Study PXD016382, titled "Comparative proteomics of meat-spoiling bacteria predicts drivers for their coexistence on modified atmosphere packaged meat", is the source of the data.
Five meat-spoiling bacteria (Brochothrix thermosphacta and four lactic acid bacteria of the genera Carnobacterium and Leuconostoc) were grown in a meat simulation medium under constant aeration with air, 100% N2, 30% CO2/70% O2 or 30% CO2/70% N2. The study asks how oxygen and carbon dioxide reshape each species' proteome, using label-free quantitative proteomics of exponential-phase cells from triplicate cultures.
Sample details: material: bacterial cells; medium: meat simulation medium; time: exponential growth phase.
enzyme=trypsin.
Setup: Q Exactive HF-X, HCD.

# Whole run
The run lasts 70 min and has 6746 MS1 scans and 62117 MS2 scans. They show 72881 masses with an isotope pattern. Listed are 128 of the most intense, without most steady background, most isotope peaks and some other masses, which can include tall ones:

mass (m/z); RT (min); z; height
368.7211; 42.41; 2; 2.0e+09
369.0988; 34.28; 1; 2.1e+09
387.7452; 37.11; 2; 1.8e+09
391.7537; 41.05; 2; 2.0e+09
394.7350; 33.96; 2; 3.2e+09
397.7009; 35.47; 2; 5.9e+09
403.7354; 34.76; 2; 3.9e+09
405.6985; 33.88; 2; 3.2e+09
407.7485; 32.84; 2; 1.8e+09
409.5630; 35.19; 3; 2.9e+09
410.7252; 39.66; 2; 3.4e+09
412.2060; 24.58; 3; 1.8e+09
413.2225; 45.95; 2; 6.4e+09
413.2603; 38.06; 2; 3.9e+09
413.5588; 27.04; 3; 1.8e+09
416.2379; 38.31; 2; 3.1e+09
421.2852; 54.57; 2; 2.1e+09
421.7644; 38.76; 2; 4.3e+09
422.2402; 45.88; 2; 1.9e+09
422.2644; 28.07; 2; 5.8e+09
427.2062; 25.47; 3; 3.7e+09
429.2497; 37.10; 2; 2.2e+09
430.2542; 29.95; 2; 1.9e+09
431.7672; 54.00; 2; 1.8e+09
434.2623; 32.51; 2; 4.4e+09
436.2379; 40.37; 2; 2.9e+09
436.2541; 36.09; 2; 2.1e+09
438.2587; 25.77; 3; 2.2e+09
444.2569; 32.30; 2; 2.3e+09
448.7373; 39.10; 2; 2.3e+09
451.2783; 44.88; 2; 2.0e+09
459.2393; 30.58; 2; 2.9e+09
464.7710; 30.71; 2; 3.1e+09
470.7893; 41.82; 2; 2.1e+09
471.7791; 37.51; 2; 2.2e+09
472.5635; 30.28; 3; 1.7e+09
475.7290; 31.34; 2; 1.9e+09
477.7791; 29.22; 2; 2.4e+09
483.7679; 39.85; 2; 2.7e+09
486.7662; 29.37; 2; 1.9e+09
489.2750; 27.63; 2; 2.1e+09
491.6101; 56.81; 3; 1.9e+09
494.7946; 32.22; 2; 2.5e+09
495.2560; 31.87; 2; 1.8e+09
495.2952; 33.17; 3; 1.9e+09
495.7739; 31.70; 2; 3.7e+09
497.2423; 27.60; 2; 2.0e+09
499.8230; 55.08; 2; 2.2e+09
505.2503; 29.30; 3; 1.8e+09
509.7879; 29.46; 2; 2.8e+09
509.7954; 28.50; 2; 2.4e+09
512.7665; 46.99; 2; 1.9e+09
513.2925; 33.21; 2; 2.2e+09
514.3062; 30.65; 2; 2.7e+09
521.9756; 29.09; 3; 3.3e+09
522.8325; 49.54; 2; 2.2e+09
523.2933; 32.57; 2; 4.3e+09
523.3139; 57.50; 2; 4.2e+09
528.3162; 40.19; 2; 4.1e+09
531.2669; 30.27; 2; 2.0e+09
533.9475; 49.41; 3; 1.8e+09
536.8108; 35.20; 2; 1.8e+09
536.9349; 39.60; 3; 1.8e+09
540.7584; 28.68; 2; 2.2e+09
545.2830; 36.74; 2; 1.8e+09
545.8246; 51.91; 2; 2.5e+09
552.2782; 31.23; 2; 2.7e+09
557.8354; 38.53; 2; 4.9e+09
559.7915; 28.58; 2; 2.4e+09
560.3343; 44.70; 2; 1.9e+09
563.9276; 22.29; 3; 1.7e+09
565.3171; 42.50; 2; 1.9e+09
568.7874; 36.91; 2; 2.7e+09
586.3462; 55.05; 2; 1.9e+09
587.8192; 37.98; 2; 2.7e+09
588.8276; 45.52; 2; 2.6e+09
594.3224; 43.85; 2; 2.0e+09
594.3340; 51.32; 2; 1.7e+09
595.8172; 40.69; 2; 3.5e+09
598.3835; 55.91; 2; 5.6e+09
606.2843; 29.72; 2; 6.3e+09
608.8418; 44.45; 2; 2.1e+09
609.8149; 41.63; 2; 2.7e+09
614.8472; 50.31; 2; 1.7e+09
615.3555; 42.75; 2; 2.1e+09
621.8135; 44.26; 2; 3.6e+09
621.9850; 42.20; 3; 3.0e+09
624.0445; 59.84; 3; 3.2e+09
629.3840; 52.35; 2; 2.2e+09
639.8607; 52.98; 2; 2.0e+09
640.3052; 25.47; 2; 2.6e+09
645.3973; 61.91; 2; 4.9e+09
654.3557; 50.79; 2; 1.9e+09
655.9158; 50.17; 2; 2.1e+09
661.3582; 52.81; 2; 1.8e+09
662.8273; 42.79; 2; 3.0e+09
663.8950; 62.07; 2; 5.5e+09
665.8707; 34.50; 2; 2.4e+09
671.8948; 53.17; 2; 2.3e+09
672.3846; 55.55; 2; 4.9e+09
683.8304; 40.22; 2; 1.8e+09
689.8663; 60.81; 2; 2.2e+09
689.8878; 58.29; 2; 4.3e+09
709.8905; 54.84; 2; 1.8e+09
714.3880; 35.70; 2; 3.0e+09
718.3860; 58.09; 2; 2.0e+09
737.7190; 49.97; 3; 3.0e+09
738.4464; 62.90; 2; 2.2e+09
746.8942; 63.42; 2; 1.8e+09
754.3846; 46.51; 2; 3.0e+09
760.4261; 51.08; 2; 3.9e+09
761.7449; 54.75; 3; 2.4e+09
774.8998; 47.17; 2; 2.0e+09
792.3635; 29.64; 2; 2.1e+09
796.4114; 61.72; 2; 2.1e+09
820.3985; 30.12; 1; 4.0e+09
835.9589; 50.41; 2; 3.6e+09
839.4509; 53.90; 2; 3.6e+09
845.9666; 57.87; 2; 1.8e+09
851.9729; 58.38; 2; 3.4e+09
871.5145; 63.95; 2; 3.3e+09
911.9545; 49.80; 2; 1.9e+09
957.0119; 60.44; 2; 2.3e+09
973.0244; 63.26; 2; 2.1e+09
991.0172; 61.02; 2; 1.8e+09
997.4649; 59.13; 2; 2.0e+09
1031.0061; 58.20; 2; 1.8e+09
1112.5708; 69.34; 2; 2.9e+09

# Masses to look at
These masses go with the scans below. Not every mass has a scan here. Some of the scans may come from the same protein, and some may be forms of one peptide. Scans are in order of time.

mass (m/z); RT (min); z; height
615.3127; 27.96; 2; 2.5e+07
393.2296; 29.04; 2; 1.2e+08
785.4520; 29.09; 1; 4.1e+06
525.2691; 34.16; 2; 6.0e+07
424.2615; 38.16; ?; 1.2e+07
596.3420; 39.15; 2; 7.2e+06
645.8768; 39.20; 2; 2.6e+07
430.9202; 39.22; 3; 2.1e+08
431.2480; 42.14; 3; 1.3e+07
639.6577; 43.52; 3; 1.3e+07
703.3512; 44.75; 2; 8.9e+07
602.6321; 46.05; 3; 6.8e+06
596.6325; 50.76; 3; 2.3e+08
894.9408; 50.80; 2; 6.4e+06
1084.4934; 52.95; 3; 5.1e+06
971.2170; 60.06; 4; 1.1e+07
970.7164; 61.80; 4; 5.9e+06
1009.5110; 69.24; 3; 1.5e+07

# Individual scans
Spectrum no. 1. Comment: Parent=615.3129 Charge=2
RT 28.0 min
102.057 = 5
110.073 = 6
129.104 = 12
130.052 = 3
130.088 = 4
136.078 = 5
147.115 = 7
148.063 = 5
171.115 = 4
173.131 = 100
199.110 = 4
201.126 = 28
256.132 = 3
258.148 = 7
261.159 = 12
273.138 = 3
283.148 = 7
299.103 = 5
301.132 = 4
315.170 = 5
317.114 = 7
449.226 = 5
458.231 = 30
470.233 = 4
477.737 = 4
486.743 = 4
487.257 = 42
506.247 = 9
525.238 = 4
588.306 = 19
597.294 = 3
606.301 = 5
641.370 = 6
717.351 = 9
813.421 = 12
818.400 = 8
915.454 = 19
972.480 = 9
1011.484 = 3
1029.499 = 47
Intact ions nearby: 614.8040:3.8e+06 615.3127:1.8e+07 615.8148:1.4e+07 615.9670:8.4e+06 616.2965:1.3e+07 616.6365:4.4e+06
Annotation:
147.12 → y1 +K
261.16 → y2 +N
487.26 → y4 +PE
588.31 → y5 +T
717.35 → y6 +E
818.40 → y7 +T
915.45 → y8 +P
458.23 → y8(2+)
972.48 → y9 +G
486.74 → y9(2+)
1029.50 → y10 +G
201.13 → b2 +SL
258.15 → b3 +G
315.17 → b4 +G
129.10 → y1-H2O
130.09 → y1-NH3
470.23 → y4-NH3
449.23 → y8-H2O(2+)
477.74 → y9-H2O(2+)
1011.48 → y10-H2O
506.25 → y10-H2O(2+)
173.13 → a2
606.30 → precursor-H2O(2+)
171.12 → int(LG)
199.11 → int(PT)
256.13 → int(GPT)
102.06 → immonium E
Candidate sequences:
- SLGGPTETPENK (prob. 0.99)
Source protein: Catalase (CKN69_04550, A0A7Z8G4P5)

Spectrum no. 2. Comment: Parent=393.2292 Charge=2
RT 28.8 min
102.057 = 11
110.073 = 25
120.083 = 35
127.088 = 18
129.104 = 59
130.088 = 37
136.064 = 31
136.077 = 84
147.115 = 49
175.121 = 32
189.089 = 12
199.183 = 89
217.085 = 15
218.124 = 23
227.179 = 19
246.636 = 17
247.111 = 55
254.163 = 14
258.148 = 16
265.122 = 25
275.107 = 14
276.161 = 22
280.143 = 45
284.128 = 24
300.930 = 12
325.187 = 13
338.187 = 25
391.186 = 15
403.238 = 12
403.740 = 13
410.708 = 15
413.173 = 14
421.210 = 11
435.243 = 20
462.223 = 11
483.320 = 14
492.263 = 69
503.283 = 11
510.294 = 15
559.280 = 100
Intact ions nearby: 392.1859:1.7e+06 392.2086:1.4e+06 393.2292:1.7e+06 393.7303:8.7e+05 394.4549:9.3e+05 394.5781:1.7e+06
Annotation:
147.12 → y1 +K
276.16 → y2 +E
391.19 → y3 +D
462.22 → y4 +A
559.28 → y5 +P
280.14 → y5(2+)
227.18 → b2 +LL
510.29 → b5 +PAD
129.10 → y1-H2O
130.09 → y1-NH3
258.15 → y2-H2O
199.18 → a2
284.13 → int(PAD)
413.17 → int(PADE)
102.06 → immonium E
Candidate sequences:
- LLPADEK (prob. 0.99)
Source protein: Catalase (CKN69_04550, A0A7Z8G4P5)

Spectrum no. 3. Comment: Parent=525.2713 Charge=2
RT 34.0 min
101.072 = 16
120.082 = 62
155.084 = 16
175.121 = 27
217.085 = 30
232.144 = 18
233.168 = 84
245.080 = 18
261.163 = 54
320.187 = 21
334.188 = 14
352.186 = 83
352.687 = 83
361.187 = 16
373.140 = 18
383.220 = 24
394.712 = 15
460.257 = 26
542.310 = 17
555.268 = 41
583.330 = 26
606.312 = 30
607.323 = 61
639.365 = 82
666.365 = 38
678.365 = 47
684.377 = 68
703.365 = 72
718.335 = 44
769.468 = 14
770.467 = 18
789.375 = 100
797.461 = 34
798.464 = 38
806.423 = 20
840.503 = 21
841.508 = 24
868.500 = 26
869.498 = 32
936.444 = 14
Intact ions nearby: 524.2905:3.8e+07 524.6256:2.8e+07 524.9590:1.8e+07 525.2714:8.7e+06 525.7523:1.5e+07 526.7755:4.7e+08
Annotation:
175.12 → y1 +R
383.22 → y3 +AH
555.27 → y5 +GD
718.34 → y6 +Y
789.38 → y7 +A
936.44 → y8 +F
261.16 → b2 +LF
233.17 → a2
120.08 → immonium F
Candidate sequences:
- LFAYGDAHR (prob. 0.99)
Source protein: Catalase (CKN69_04550, A0A7Z8G4P5)
Likely interfering peptide: TRPVETLAPGVM[Oxidation]QR/3 at m/z 524.29, with b5 583.33, y5 606.31, b6 684.38, y6 703.37, b7 797.46, b8 868.50

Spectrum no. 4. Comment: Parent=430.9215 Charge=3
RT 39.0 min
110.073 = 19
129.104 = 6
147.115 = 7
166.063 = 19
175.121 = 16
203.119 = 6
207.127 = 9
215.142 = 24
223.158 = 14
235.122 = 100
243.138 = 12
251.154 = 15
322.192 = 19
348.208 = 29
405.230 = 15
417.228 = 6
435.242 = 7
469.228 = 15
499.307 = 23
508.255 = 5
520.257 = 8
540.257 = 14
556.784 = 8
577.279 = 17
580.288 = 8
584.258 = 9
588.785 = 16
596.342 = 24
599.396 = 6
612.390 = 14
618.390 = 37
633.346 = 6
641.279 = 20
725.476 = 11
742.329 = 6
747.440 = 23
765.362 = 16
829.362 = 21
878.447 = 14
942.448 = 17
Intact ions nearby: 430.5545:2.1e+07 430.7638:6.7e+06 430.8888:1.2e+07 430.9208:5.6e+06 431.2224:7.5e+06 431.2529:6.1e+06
Annotation:
175.12 → y1 +R
499.31 → y4 +PIN
612.39 → y5 +L
725.48 → y6 +L
596.34 → y11(2+)
129.10 → a2
110.07 → immonium H
Candidate sequences:
- VGANSHLLPINR (prob. 0.90)
Source protein: Catalase (CKN69_04550, A0A7Z8G4P5)
Likely interfering peptide: IPHISTGDM[Oxidation]FR/3 at m/z 430.55, with y2 322.19, b3 348.21, y3 469.23, y4 584.26, y5 641.28, y6 742.33, y7 829.36, y8 942.45

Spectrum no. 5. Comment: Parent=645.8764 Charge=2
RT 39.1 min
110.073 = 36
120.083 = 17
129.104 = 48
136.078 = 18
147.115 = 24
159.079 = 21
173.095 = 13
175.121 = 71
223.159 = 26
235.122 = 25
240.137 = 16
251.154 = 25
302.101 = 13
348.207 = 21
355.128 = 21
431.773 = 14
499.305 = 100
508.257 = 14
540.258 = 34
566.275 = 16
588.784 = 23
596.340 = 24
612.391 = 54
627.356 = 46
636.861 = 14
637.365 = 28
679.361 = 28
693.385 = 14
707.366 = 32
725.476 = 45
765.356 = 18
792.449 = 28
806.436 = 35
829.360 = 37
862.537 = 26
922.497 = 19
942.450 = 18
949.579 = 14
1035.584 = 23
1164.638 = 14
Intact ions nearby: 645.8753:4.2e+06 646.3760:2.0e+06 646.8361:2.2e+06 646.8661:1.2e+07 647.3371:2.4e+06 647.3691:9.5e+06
Same neutral mass as scan 4, in a different charge state and at about the same time. Recurring here: that scan's y1, y4, y5, y6 and y11(2+).
Annotation:
175.12 → y1 +R
499.31 → y4 +PIN
612.39 → y5 +L
725.48 → y6 +L
862.54 → y7 +H
431.77 → y7(2+)
949.58 → y8 +S
596.34 → y11(2+) +GAN
566.28 → b6
679.36 → b7 +L
792.45 → b8 +L
129.10 → a2
637.37 → precursor-NH3(2+)
223.16 → int(HL-CO)
251.15 → int(HL)
110.07 → immonium H
Candidate sequences:
- VGANSHLLPINR (prob. 0.99)
Source protein: Catalase (CKN69_04550, A0A7Z8G4P5)

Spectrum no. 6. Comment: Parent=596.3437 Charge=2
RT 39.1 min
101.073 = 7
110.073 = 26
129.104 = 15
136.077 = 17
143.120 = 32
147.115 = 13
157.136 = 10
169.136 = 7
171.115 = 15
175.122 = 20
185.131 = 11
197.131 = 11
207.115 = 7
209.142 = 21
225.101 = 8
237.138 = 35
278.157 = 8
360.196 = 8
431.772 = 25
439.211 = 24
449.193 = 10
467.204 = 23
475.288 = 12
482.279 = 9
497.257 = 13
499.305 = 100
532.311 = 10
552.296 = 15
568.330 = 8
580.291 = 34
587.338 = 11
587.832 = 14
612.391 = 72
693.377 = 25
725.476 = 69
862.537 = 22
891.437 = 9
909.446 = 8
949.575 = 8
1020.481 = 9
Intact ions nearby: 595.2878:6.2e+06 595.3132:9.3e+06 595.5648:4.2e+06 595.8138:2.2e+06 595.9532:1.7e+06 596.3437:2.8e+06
Against scan 5, this peptide measures about 99.07 Da lighter. The peaks in common include that scan's y1, y4, y5, y6, y7, y7(2+) and y8. Moved by the same mass: scan 5's b6 to 467.20 (b5 here), b7 to 580.29 (b6 here), b8 to 693.38 (b7 here).
Annotation:
175.12 → y1 +R
499.31 → y4 +PIN
612.39 → y5 +L
725.48 → y6 +L
862.54 → y7 +H
431.77 → y7(2+)
949.58 → y8 +S
475.29 → y8(2+)
532.31 → y9(2+) +N
467.20 → b5
580.29 → b6 +L
693.38 → b7 +L
482.28 → y4-NH3
225.10 → b3-H2O
449.19 → b5-H2O
101.07 → a2
439.21 → a5
552.30 → a6
587.34 → precursor-H2O(2+)
587.83 → precursor-NH3(2+)
110.07 → immonium H
Candidate sequences:
- GANSHLLPINR (prob. 0.99)
Source protein: Catalase (CKN69_04550, A0A7Z8G4P5)

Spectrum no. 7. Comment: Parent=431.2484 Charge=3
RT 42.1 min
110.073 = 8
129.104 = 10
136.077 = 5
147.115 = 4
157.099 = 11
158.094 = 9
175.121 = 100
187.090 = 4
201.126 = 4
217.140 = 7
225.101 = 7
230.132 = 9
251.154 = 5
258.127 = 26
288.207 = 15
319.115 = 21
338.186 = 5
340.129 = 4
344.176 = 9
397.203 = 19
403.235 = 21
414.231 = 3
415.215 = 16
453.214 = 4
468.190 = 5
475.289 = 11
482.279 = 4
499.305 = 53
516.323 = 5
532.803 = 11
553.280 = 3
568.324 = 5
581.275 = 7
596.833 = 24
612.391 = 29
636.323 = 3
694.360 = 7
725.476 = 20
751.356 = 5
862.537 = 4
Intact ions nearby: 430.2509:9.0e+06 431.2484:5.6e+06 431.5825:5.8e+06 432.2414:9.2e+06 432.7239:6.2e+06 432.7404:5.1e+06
Compared with scan 4, the neutral mass is about 0.98 Da heavier. The peaks in common include scan 4's y1, y4, y5 and y6. Shifted by that mass, divided by the ion's charge: scan 4's y11(2+) to 596.83.
Annotation:
175.12 → y1 +R
499.31 → y4 +PIN
612.39 → y5 +L
725.48 → y6 +L
862.54 → y7 +H
475.29 → y8(2+) +S
532.80 → y9(2+) +N[Deamidated]
568.32 → y10(2+) +A
596.83 → y11(2+) +G
157.10 → b2 +VG
158.09 → y1-NH3
482.28 → y4-NH3
129.10 → a2
225.10 → int(SH)
251.15 → int(HL)
338.19 → int(SHL)
340.13 → int(N[Deamidated]SH)
453.21 → int(N[Deamidated]SHL)
110.07 → immonium H
Candidate sequences:
- VGAN[Deamidated]SHLLPINR (prob. 0.98)
Source protein: Catalase (CKN69_04550, A0A7Z8G4P5)

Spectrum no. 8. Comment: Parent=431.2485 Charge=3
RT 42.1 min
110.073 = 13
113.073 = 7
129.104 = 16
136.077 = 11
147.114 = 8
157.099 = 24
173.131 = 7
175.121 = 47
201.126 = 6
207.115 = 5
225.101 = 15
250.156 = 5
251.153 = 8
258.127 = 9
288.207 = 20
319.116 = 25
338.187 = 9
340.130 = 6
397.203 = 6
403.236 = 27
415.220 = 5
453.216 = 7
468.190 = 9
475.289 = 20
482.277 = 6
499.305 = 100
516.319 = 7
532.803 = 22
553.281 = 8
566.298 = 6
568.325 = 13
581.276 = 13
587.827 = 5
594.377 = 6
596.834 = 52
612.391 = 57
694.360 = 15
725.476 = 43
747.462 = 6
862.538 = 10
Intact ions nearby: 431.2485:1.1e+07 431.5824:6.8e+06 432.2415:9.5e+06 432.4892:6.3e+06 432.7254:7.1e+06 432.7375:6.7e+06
Same precursor as scan 7 and at about the same time. Recurring here: that scan's y4, y5, y6, y7, y8(2+), y9(2+), y10(2+) and y11(2+).
Annotation:
175.12 → y1 +R
499.31 → y4 +PIN
250.16 → y4(2+)
612.39 → y5 +L
725.48 → y6 +L
862.54 → y7 +H
475.29 → y8(2+) +S
532.80 → y9(2+) +N[Deamidated]
568.33 → y10(2+) +A
596.83 → y11(2+) +G
157.10 → b2 +VG
482.28 → y4-NH3
587.83 → y11-H2O(2+)
129.10 → a2
225.10 → int(SH)
251.15 → int(HL)
338.19 → int(SHL)
340.13 → int(N[Deamidated]SH)
453.22 → int(N[Deamidated]SHL)
110.07 → immonium H
Candidate sequences:
- VGAN[Deamidated]SHLLPINR (prob. 0.98)
Source protein: Catalase (CKN69_04550, A0A7Z8G4P5)

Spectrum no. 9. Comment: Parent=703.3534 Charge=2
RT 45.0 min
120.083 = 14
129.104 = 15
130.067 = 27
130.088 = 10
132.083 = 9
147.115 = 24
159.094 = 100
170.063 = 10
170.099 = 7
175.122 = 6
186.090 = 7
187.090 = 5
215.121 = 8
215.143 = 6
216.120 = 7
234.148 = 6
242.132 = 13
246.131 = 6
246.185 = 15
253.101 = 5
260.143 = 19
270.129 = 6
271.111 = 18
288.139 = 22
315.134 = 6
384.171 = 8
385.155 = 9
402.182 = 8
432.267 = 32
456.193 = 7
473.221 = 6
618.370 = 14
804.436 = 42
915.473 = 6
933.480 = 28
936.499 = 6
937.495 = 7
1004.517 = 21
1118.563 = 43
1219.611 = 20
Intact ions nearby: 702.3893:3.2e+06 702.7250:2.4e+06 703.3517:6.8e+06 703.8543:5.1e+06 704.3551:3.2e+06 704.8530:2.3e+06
Annotation:
147.12 → y1 +K
246.19 → y2 +V
432.27 → y3 +W
618.37 → y5 +SV
804.44 → y7 +GE
933.48 → y8 +E
1004.52 → y9 +A
1118.56 → y10 +N
1219.61 → y11 +T
288.14 → b2 +WT
402.18 → b3 +N
473.22 → b4 +A
129.10 → y1-H2O
130.09 → y1-NH3
915.47 → y8-H2O
270.13 → b2-H2O
384.17 → b3-H2O
385.16 → b3-NH3
456.19 → b4-NH3
260.14 → a2
186.09 → int(NA)
315.13 → int(NAE)
159.09 → immonium W
Candidate sequences:
- WTNAEGESVWVK (prob. 0.99)
Source protein: Catalase (CKN69_04550, A0A7Z8G4P5)

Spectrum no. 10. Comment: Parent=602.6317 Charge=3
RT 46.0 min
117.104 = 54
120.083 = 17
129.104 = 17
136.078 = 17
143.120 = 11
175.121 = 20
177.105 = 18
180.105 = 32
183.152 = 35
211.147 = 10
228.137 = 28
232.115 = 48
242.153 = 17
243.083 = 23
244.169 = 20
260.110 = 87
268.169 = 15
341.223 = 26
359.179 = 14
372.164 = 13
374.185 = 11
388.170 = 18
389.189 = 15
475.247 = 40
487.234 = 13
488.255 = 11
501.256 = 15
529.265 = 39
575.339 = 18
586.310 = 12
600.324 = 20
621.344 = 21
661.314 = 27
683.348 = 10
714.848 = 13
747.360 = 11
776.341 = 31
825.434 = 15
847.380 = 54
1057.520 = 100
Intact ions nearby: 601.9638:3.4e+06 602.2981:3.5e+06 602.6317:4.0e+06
Annotation:
175.12 → y1 +R
475.25 → y3 +HY
661.31 → y5 +AD
776.34 → y6 +D
847.38 → y7 +A
1057.52 → y9 +PL
529.27 → y9(2+)
260.11 → b2 +VC[Carbamidomethyl]
359.18 → b3 +V
487.23 → b4 +Q
600.32 → b5 +L
747.36 → b6 +M[Oxidation]
714.85 → y12-NH3(2+)
232.12 → a2
183.15 → int(PL-CO)
211.15 → int(PL)
228.14 → int(VQ)
242.15 → int(QL)
341.22 → int(VQL)
388.17 → int(C[Carbamidomethyl]VQ)
389.19 → int(QLM[Oxidation])
501.26 → int(C[Carbamidomethyl]VQL)
136.08 → immonium Y
Candidate sequences:
- VC[Carbamidomethyl]VQLM[Oxidation]PLADADHYR selected as M+2 (prob. 0.99)
Source protein: Catalase (CKN69_04550, A0A7Z8G4P5)

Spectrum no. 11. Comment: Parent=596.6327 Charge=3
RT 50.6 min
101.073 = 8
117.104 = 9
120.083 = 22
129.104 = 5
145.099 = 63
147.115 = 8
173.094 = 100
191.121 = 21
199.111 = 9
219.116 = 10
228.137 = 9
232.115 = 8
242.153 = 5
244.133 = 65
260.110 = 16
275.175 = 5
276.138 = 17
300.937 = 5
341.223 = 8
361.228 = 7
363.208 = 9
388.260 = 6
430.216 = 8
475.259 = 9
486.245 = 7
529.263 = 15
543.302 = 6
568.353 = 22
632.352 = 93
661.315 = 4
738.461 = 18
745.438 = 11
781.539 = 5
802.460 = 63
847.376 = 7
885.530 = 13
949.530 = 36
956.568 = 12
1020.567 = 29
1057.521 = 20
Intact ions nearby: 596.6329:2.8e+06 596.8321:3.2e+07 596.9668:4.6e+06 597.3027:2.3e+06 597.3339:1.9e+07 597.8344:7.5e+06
Annotation:
661.32 → y5
847.38 → y7 +AD
1057.52 → y9 +PL
529.26 → y9(2+)
260.11 → b2 +VC[Carbamidomethyl]
232.12 → a2
101.07 → immonium Q
Candidate sequences:
- VC[Carbamidomethyl]VQLMPLADADHYR (prob. 0.90)
Source protein: Catalase (CKN69_04550, A0A7Z8G4P5)
Likely interfering peptide: TAAFGLPM[Oxidation]LQK/2 at m/z 596.83, with y1 147.12, b2 173.09, b3 244.13, y2 275.18, y3 388.26, y5 632.35, y6 745.44, y7 802.46, y8 949.53, y9 1020.57

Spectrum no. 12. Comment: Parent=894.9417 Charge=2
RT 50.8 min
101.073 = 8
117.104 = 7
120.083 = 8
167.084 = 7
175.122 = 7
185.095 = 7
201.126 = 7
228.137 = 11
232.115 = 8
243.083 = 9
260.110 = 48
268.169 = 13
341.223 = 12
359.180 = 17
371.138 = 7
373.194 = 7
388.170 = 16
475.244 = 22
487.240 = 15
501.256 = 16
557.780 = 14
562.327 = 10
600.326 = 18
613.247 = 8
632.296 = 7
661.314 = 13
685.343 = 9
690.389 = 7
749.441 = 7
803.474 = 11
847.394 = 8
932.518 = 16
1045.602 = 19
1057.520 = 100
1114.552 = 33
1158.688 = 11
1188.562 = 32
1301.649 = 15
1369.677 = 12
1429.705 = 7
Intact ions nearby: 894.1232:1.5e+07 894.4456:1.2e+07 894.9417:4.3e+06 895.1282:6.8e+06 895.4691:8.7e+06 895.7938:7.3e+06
Annotation:
175.12 → y1 +R
475.24 → y3 +HY
661.31 → y5 +AD
1057.52 → y9
1188.56 → y10 +M
1301.65 → y11 +L
1429.71 → y12 +Q
260.11 → b2 +VC[Carbamidomethyl]
359.18 → b3 +V
487.24 → b4 +Q
600.33 → b5 +L
232.12 → a2
228.14 → int(VQ)
341.22 → int(VQL)
373.19 → int(QLM)
388.17 → int(C[Carbamidomethyl]VQ)
501.26 → int(C[Carbamidomethyl]VQL)
101.07 → immonium Q
Candidate sequences:
- VC[Carbamidomethyl]VQLMPLADADHYR selected as M+1 (prob. 0.99)
Source protein: Catalase (CKN69_04550, A0A7Z8G4P5)

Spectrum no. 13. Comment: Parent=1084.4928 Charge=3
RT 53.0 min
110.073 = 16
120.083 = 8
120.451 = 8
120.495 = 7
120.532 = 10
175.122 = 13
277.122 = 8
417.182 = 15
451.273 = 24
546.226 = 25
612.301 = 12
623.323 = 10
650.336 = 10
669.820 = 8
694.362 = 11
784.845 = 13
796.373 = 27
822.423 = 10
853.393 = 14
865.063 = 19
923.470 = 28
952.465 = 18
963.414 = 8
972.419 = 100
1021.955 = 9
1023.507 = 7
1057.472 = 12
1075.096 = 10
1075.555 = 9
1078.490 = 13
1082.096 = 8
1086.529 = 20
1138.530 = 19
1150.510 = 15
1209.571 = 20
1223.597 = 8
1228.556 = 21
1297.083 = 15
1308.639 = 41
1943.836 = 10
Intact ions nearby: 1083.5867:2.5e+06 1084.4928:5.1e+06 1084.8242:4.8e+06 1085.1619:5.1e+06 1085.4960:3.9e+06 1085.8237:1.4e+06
Annotation:
175.12 → y1 +R
451.27 → y3 +LY
623.32 → y5 +GD
694.36 → y6 +A
822.42 → y7 +Q
923.47 → y8 +T
1086.53 → y9 +Y
1223.60 → y10 +H
612.30 → y10(2+)
669.82 → y11(2+) +D
784.85 → y13(2+) +DD
1943.84 → y16 +PYD
972.42 → y16(2+)
1021.96 → y17(2+) +V
1057.47 → y18(2+) +A
1150.51 → y20(2+) +AD
1228.56 → y22(2+) +GV
1297.08 → y23(2+) +H
417.18 → b4
546.23 → b5 +E
796.37 → b7 +IH
853.39 → b8 +G
952.47 → b9 +V
1023.51 → b10 +A
1138.53 → b11 +D
1209.57 → b12 +A
1308.64 → b13 +V
963.41 → y16-H2O(2+)
1078.49 → precursor-H2O(3+)
277.12 → int(FE)
110.07 → immonium H
120.08 → immonium F
Candidate sequences:
- [Gln->pyro-Glu]-QASFEIHGVADAVPYDDDDHYTQAGDLYR (prob. 0.99)
Source protein: Catalase (CKN69_04550, A0A7Z8G4P5)

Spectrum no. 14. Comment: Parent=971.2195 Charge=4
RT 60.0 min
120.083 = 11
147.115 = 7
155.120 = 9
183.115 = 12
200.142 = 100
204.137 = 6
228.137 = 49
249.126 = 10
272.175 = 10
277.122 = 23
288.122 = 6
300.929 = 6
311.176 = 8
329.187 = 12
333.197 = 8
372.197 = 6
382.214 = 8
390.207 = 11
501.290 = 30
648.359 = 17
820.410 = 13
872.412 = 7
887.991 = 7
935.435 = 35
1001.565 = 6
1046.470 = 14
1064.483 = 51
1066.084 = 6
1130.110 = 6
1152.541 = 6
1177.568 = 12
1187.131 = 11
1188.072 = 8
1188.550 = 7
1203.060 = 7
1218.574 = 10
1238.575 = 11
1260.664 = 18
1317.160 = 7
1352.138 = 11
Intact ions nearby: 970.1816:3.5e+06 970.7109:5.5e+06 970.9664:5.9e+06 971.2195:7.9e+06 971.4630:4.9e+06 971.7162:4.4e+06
Annotation:
147.12 → y1 +K
333.20 → y2 +W
501.29 → y4 +PA
648.36 → y5 +F
820.41 → y7 +GD
935.44 → y8 +N[Deamidated]
1064.48 → y9 +E
1177.57 → y10 +I
228.14 → b2 +NL
329.19 → b3 +T
1352.14 → b25(2+)
1046.47 → y9-H2O
1218.57 → y21-H2O(2+)
311.18 → b3-H2O
382.21 → b4-H2O
200.14 → a2
288.12 → int(TAD)
120.08 → immonium F
Candidate sequences:
- NLTADVAEQIAGENPDHHTEDLFNAIEN[Deamidated]GDFPAWK selected as M+2 (prob. 0.90)
Source protein: Catalase (CKN69_04550, A0A7Z8G4P5)

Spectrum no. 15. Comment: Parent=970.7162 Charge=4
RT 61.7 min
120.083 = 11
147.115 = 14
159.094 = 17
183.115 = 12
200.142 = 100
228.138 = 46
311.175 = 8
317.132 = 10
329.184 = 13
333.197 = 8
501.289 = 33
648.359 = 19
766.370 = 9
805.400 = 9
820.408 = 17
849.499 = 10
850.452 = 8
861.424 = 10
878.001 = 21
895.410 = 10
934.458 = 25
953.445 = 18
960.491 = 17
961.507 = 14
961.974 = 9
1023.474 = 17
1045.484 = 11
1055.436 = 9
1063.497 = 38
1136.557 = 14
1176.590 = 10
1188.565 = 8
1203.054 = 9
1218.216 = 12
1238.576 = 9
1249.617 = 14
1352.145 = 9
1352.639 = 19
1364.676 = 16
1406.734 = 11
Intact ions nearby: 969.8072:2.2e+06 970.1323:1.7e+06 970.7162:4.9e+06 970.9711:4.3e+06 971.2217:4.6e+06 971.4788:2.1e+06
Annotation:
147.12 → y1 +K
333.20 → y2 +W
501.29 → y4 +PA
648.36 → y5 +F
820.41 → y7 +GD
934.46 → y8 +N
1063.50 → y9 +E
1176.59 → y10 +I
228.14 → b2 +NL
329.18 → b3 +T
1352.15 → b25(2+)
1045.48 → y9-H2O
311.18 → b3-H2O
200.14 → a2
120.08 → immonium F
159.09 → immonium W
1352.64 → b25(2+)+i
Candidate sequences:
- NLTADVAEQIAGENPDHHTEDLFNAIENGDFPAWK selected as M+1 (prob. 0.70)
- NLTADVAEQIAGEN[Deamidated]PDHHTEDLFNAIENGDFPAWK (prob. 0.10)
- NLTADVAEQIAGENPDHHTEDLFN[Deamidated]AIENGDFPAWK (prob. 0.05)
Deamidation and a 13C precursor both add about 1 Da.
Source protein: Catalase (CKN69_04550, A0A7Z8G4P5)

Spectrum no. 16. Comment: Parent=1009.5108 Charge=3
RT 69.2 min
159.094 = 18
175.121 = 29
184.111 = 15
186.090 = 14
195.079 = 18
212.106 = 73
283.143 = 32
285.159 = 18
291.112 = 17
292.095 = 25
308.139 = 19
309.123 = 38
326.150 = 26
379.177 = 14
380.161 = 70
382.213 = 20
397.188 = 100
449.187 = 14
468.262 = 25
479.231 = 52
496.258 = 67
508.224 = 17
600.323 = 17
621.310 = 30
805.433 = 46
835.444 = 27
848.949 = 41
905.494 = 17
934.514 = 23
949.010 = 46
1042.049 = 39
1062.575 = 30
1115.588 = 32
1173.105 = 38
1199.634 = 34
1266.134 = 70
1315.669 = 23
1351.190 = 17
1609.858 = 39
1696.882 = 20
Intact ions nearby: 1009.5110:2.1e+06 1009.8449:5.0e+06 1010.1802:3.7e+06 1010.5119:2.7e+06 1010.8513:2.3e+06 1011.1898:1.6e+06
Annotation:
175.12 → y1 +R
508.22 → y4 +MSD
621.31 → y5 +L
835.44 → y7 +TI
934.51 → y8 +V
1062.58 → y9 +Q
1199.63 → y10 +H
600.32 → y10(2+)
1609.86 → y14
805.43 → y14(2+)
1696.88 → y15 +S
848.95 → y15(2+)
905.49 → y16(2+) +L
949.01 → y17(2+) +S
1042.05 → y18(2+) +W
1115.59 → y19(2+) +F
1173.11 → y20(2+) +D
1266.13 → y21(2+) +W
1315.67 → y22(2+) +V
1351.19 → y23(2+) +A
212.11 → b2 +NP
326.15 → b3 +N
397.19 → b4 +A
496.26 → b5 +V
195.08 → b2-NH3
308.14 → b3-H2O
309.12 → b3-NH3
379.18 → b4-H2O
380.16 → b4-NH3
479.23 → b5-NH3
184.11 → a2
468.26 → a5
186.09 → int(NA)
283.14 → int(PNA)
285.16 → int(NAV)
382.21 → int(PNAV)
449.19 → int(WDF)
159.09 → immonium W
Candidate sequences:
- NPNAVWDFWSLSPEALHQVTILMSDR (prob. 0.99)
Source protein: Catalase (CKN69_04550, A0A7Z8G4P5)

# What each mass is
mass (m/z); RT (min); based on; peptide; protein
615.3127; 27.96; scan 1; SLGGPTETPENK; Catalase (A0A7Z8G4P5)
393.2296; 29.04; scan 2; LLPADEK; Catalase (A0A7Z8G4P5)
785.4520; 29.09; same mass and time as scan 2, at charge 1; LLPADEK; Catalase (A0A7Z8G4P5)
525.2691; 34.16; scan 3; LFAYGDAHR; Catalase (A0A7Z8G4P5)
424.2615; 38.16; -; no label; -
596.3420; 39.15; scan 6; GANSHLLPINR; Catalase (A0A7Z8G4P5)
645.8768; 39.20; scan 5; VGANSHLLPINR; Catalase (A0A7Z8G4P5)
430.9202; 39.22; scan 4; VGANSHLLPINR; Catalase (A0A7Z8G4P5)
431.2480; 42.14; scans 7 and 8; VGAN[Deamidated]SHLLPINR; Catalase (A0A7Z8G4P5)
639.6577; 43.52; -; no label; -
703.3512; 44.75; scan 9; WTNAEGESVWVK; Catalase (A0A7Z8G4P5)
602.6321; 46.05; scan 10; VC[Carbamidomethyl]VQLM[Oxidation]PLADADHYR selected as M+2; Catalase (A0A7Z8G4P5)
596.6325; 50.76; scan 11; VC[Carbamidomethyl]VQLMPLADADHYR; Catalase (A0A7Z8G4P5)
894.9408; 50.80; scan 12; VC[Carbamidomethyl]VQLMPLADADHYR selected as M+1; Catalase (A0A7Z8G4P5)
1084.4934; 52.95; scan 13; [Gln->pyro-Glu]-QASFEIHGVADAVPYDDDDHYTQAGDLYR; Catalase (A0A7Z8G4P5)
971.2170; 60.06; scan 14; NLTADVAEQIAGENPDHHTEDLFNAIEN[Deamidated]GDFPAWK selected as M+2; Catalase (A0A7Z8G4P5)
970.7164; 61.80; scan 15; NLTADVAEQIAGENPDHHTEDLFNAIENGDFPAWK selected as M+1 (uncertain); Catalase (A0A7Z8G4P5)
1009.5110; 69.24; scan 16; NPNAVWDFWSLSPEALHQVTILMSDR; Catalase (A0A7Z8G4P5)

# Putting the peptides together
- Scans 1, 2, 3, 4, 5, 6, 7, 8, 9, 10, 11, 12, 13, 14, 15 and 16: 10 peptides of Catalase (CKN69_04550, A0A7Z8G4P5). These scans cover residues 163-188, 207-218, 229-278, 340-348, 351-362 and 392-439 of its 485 residues.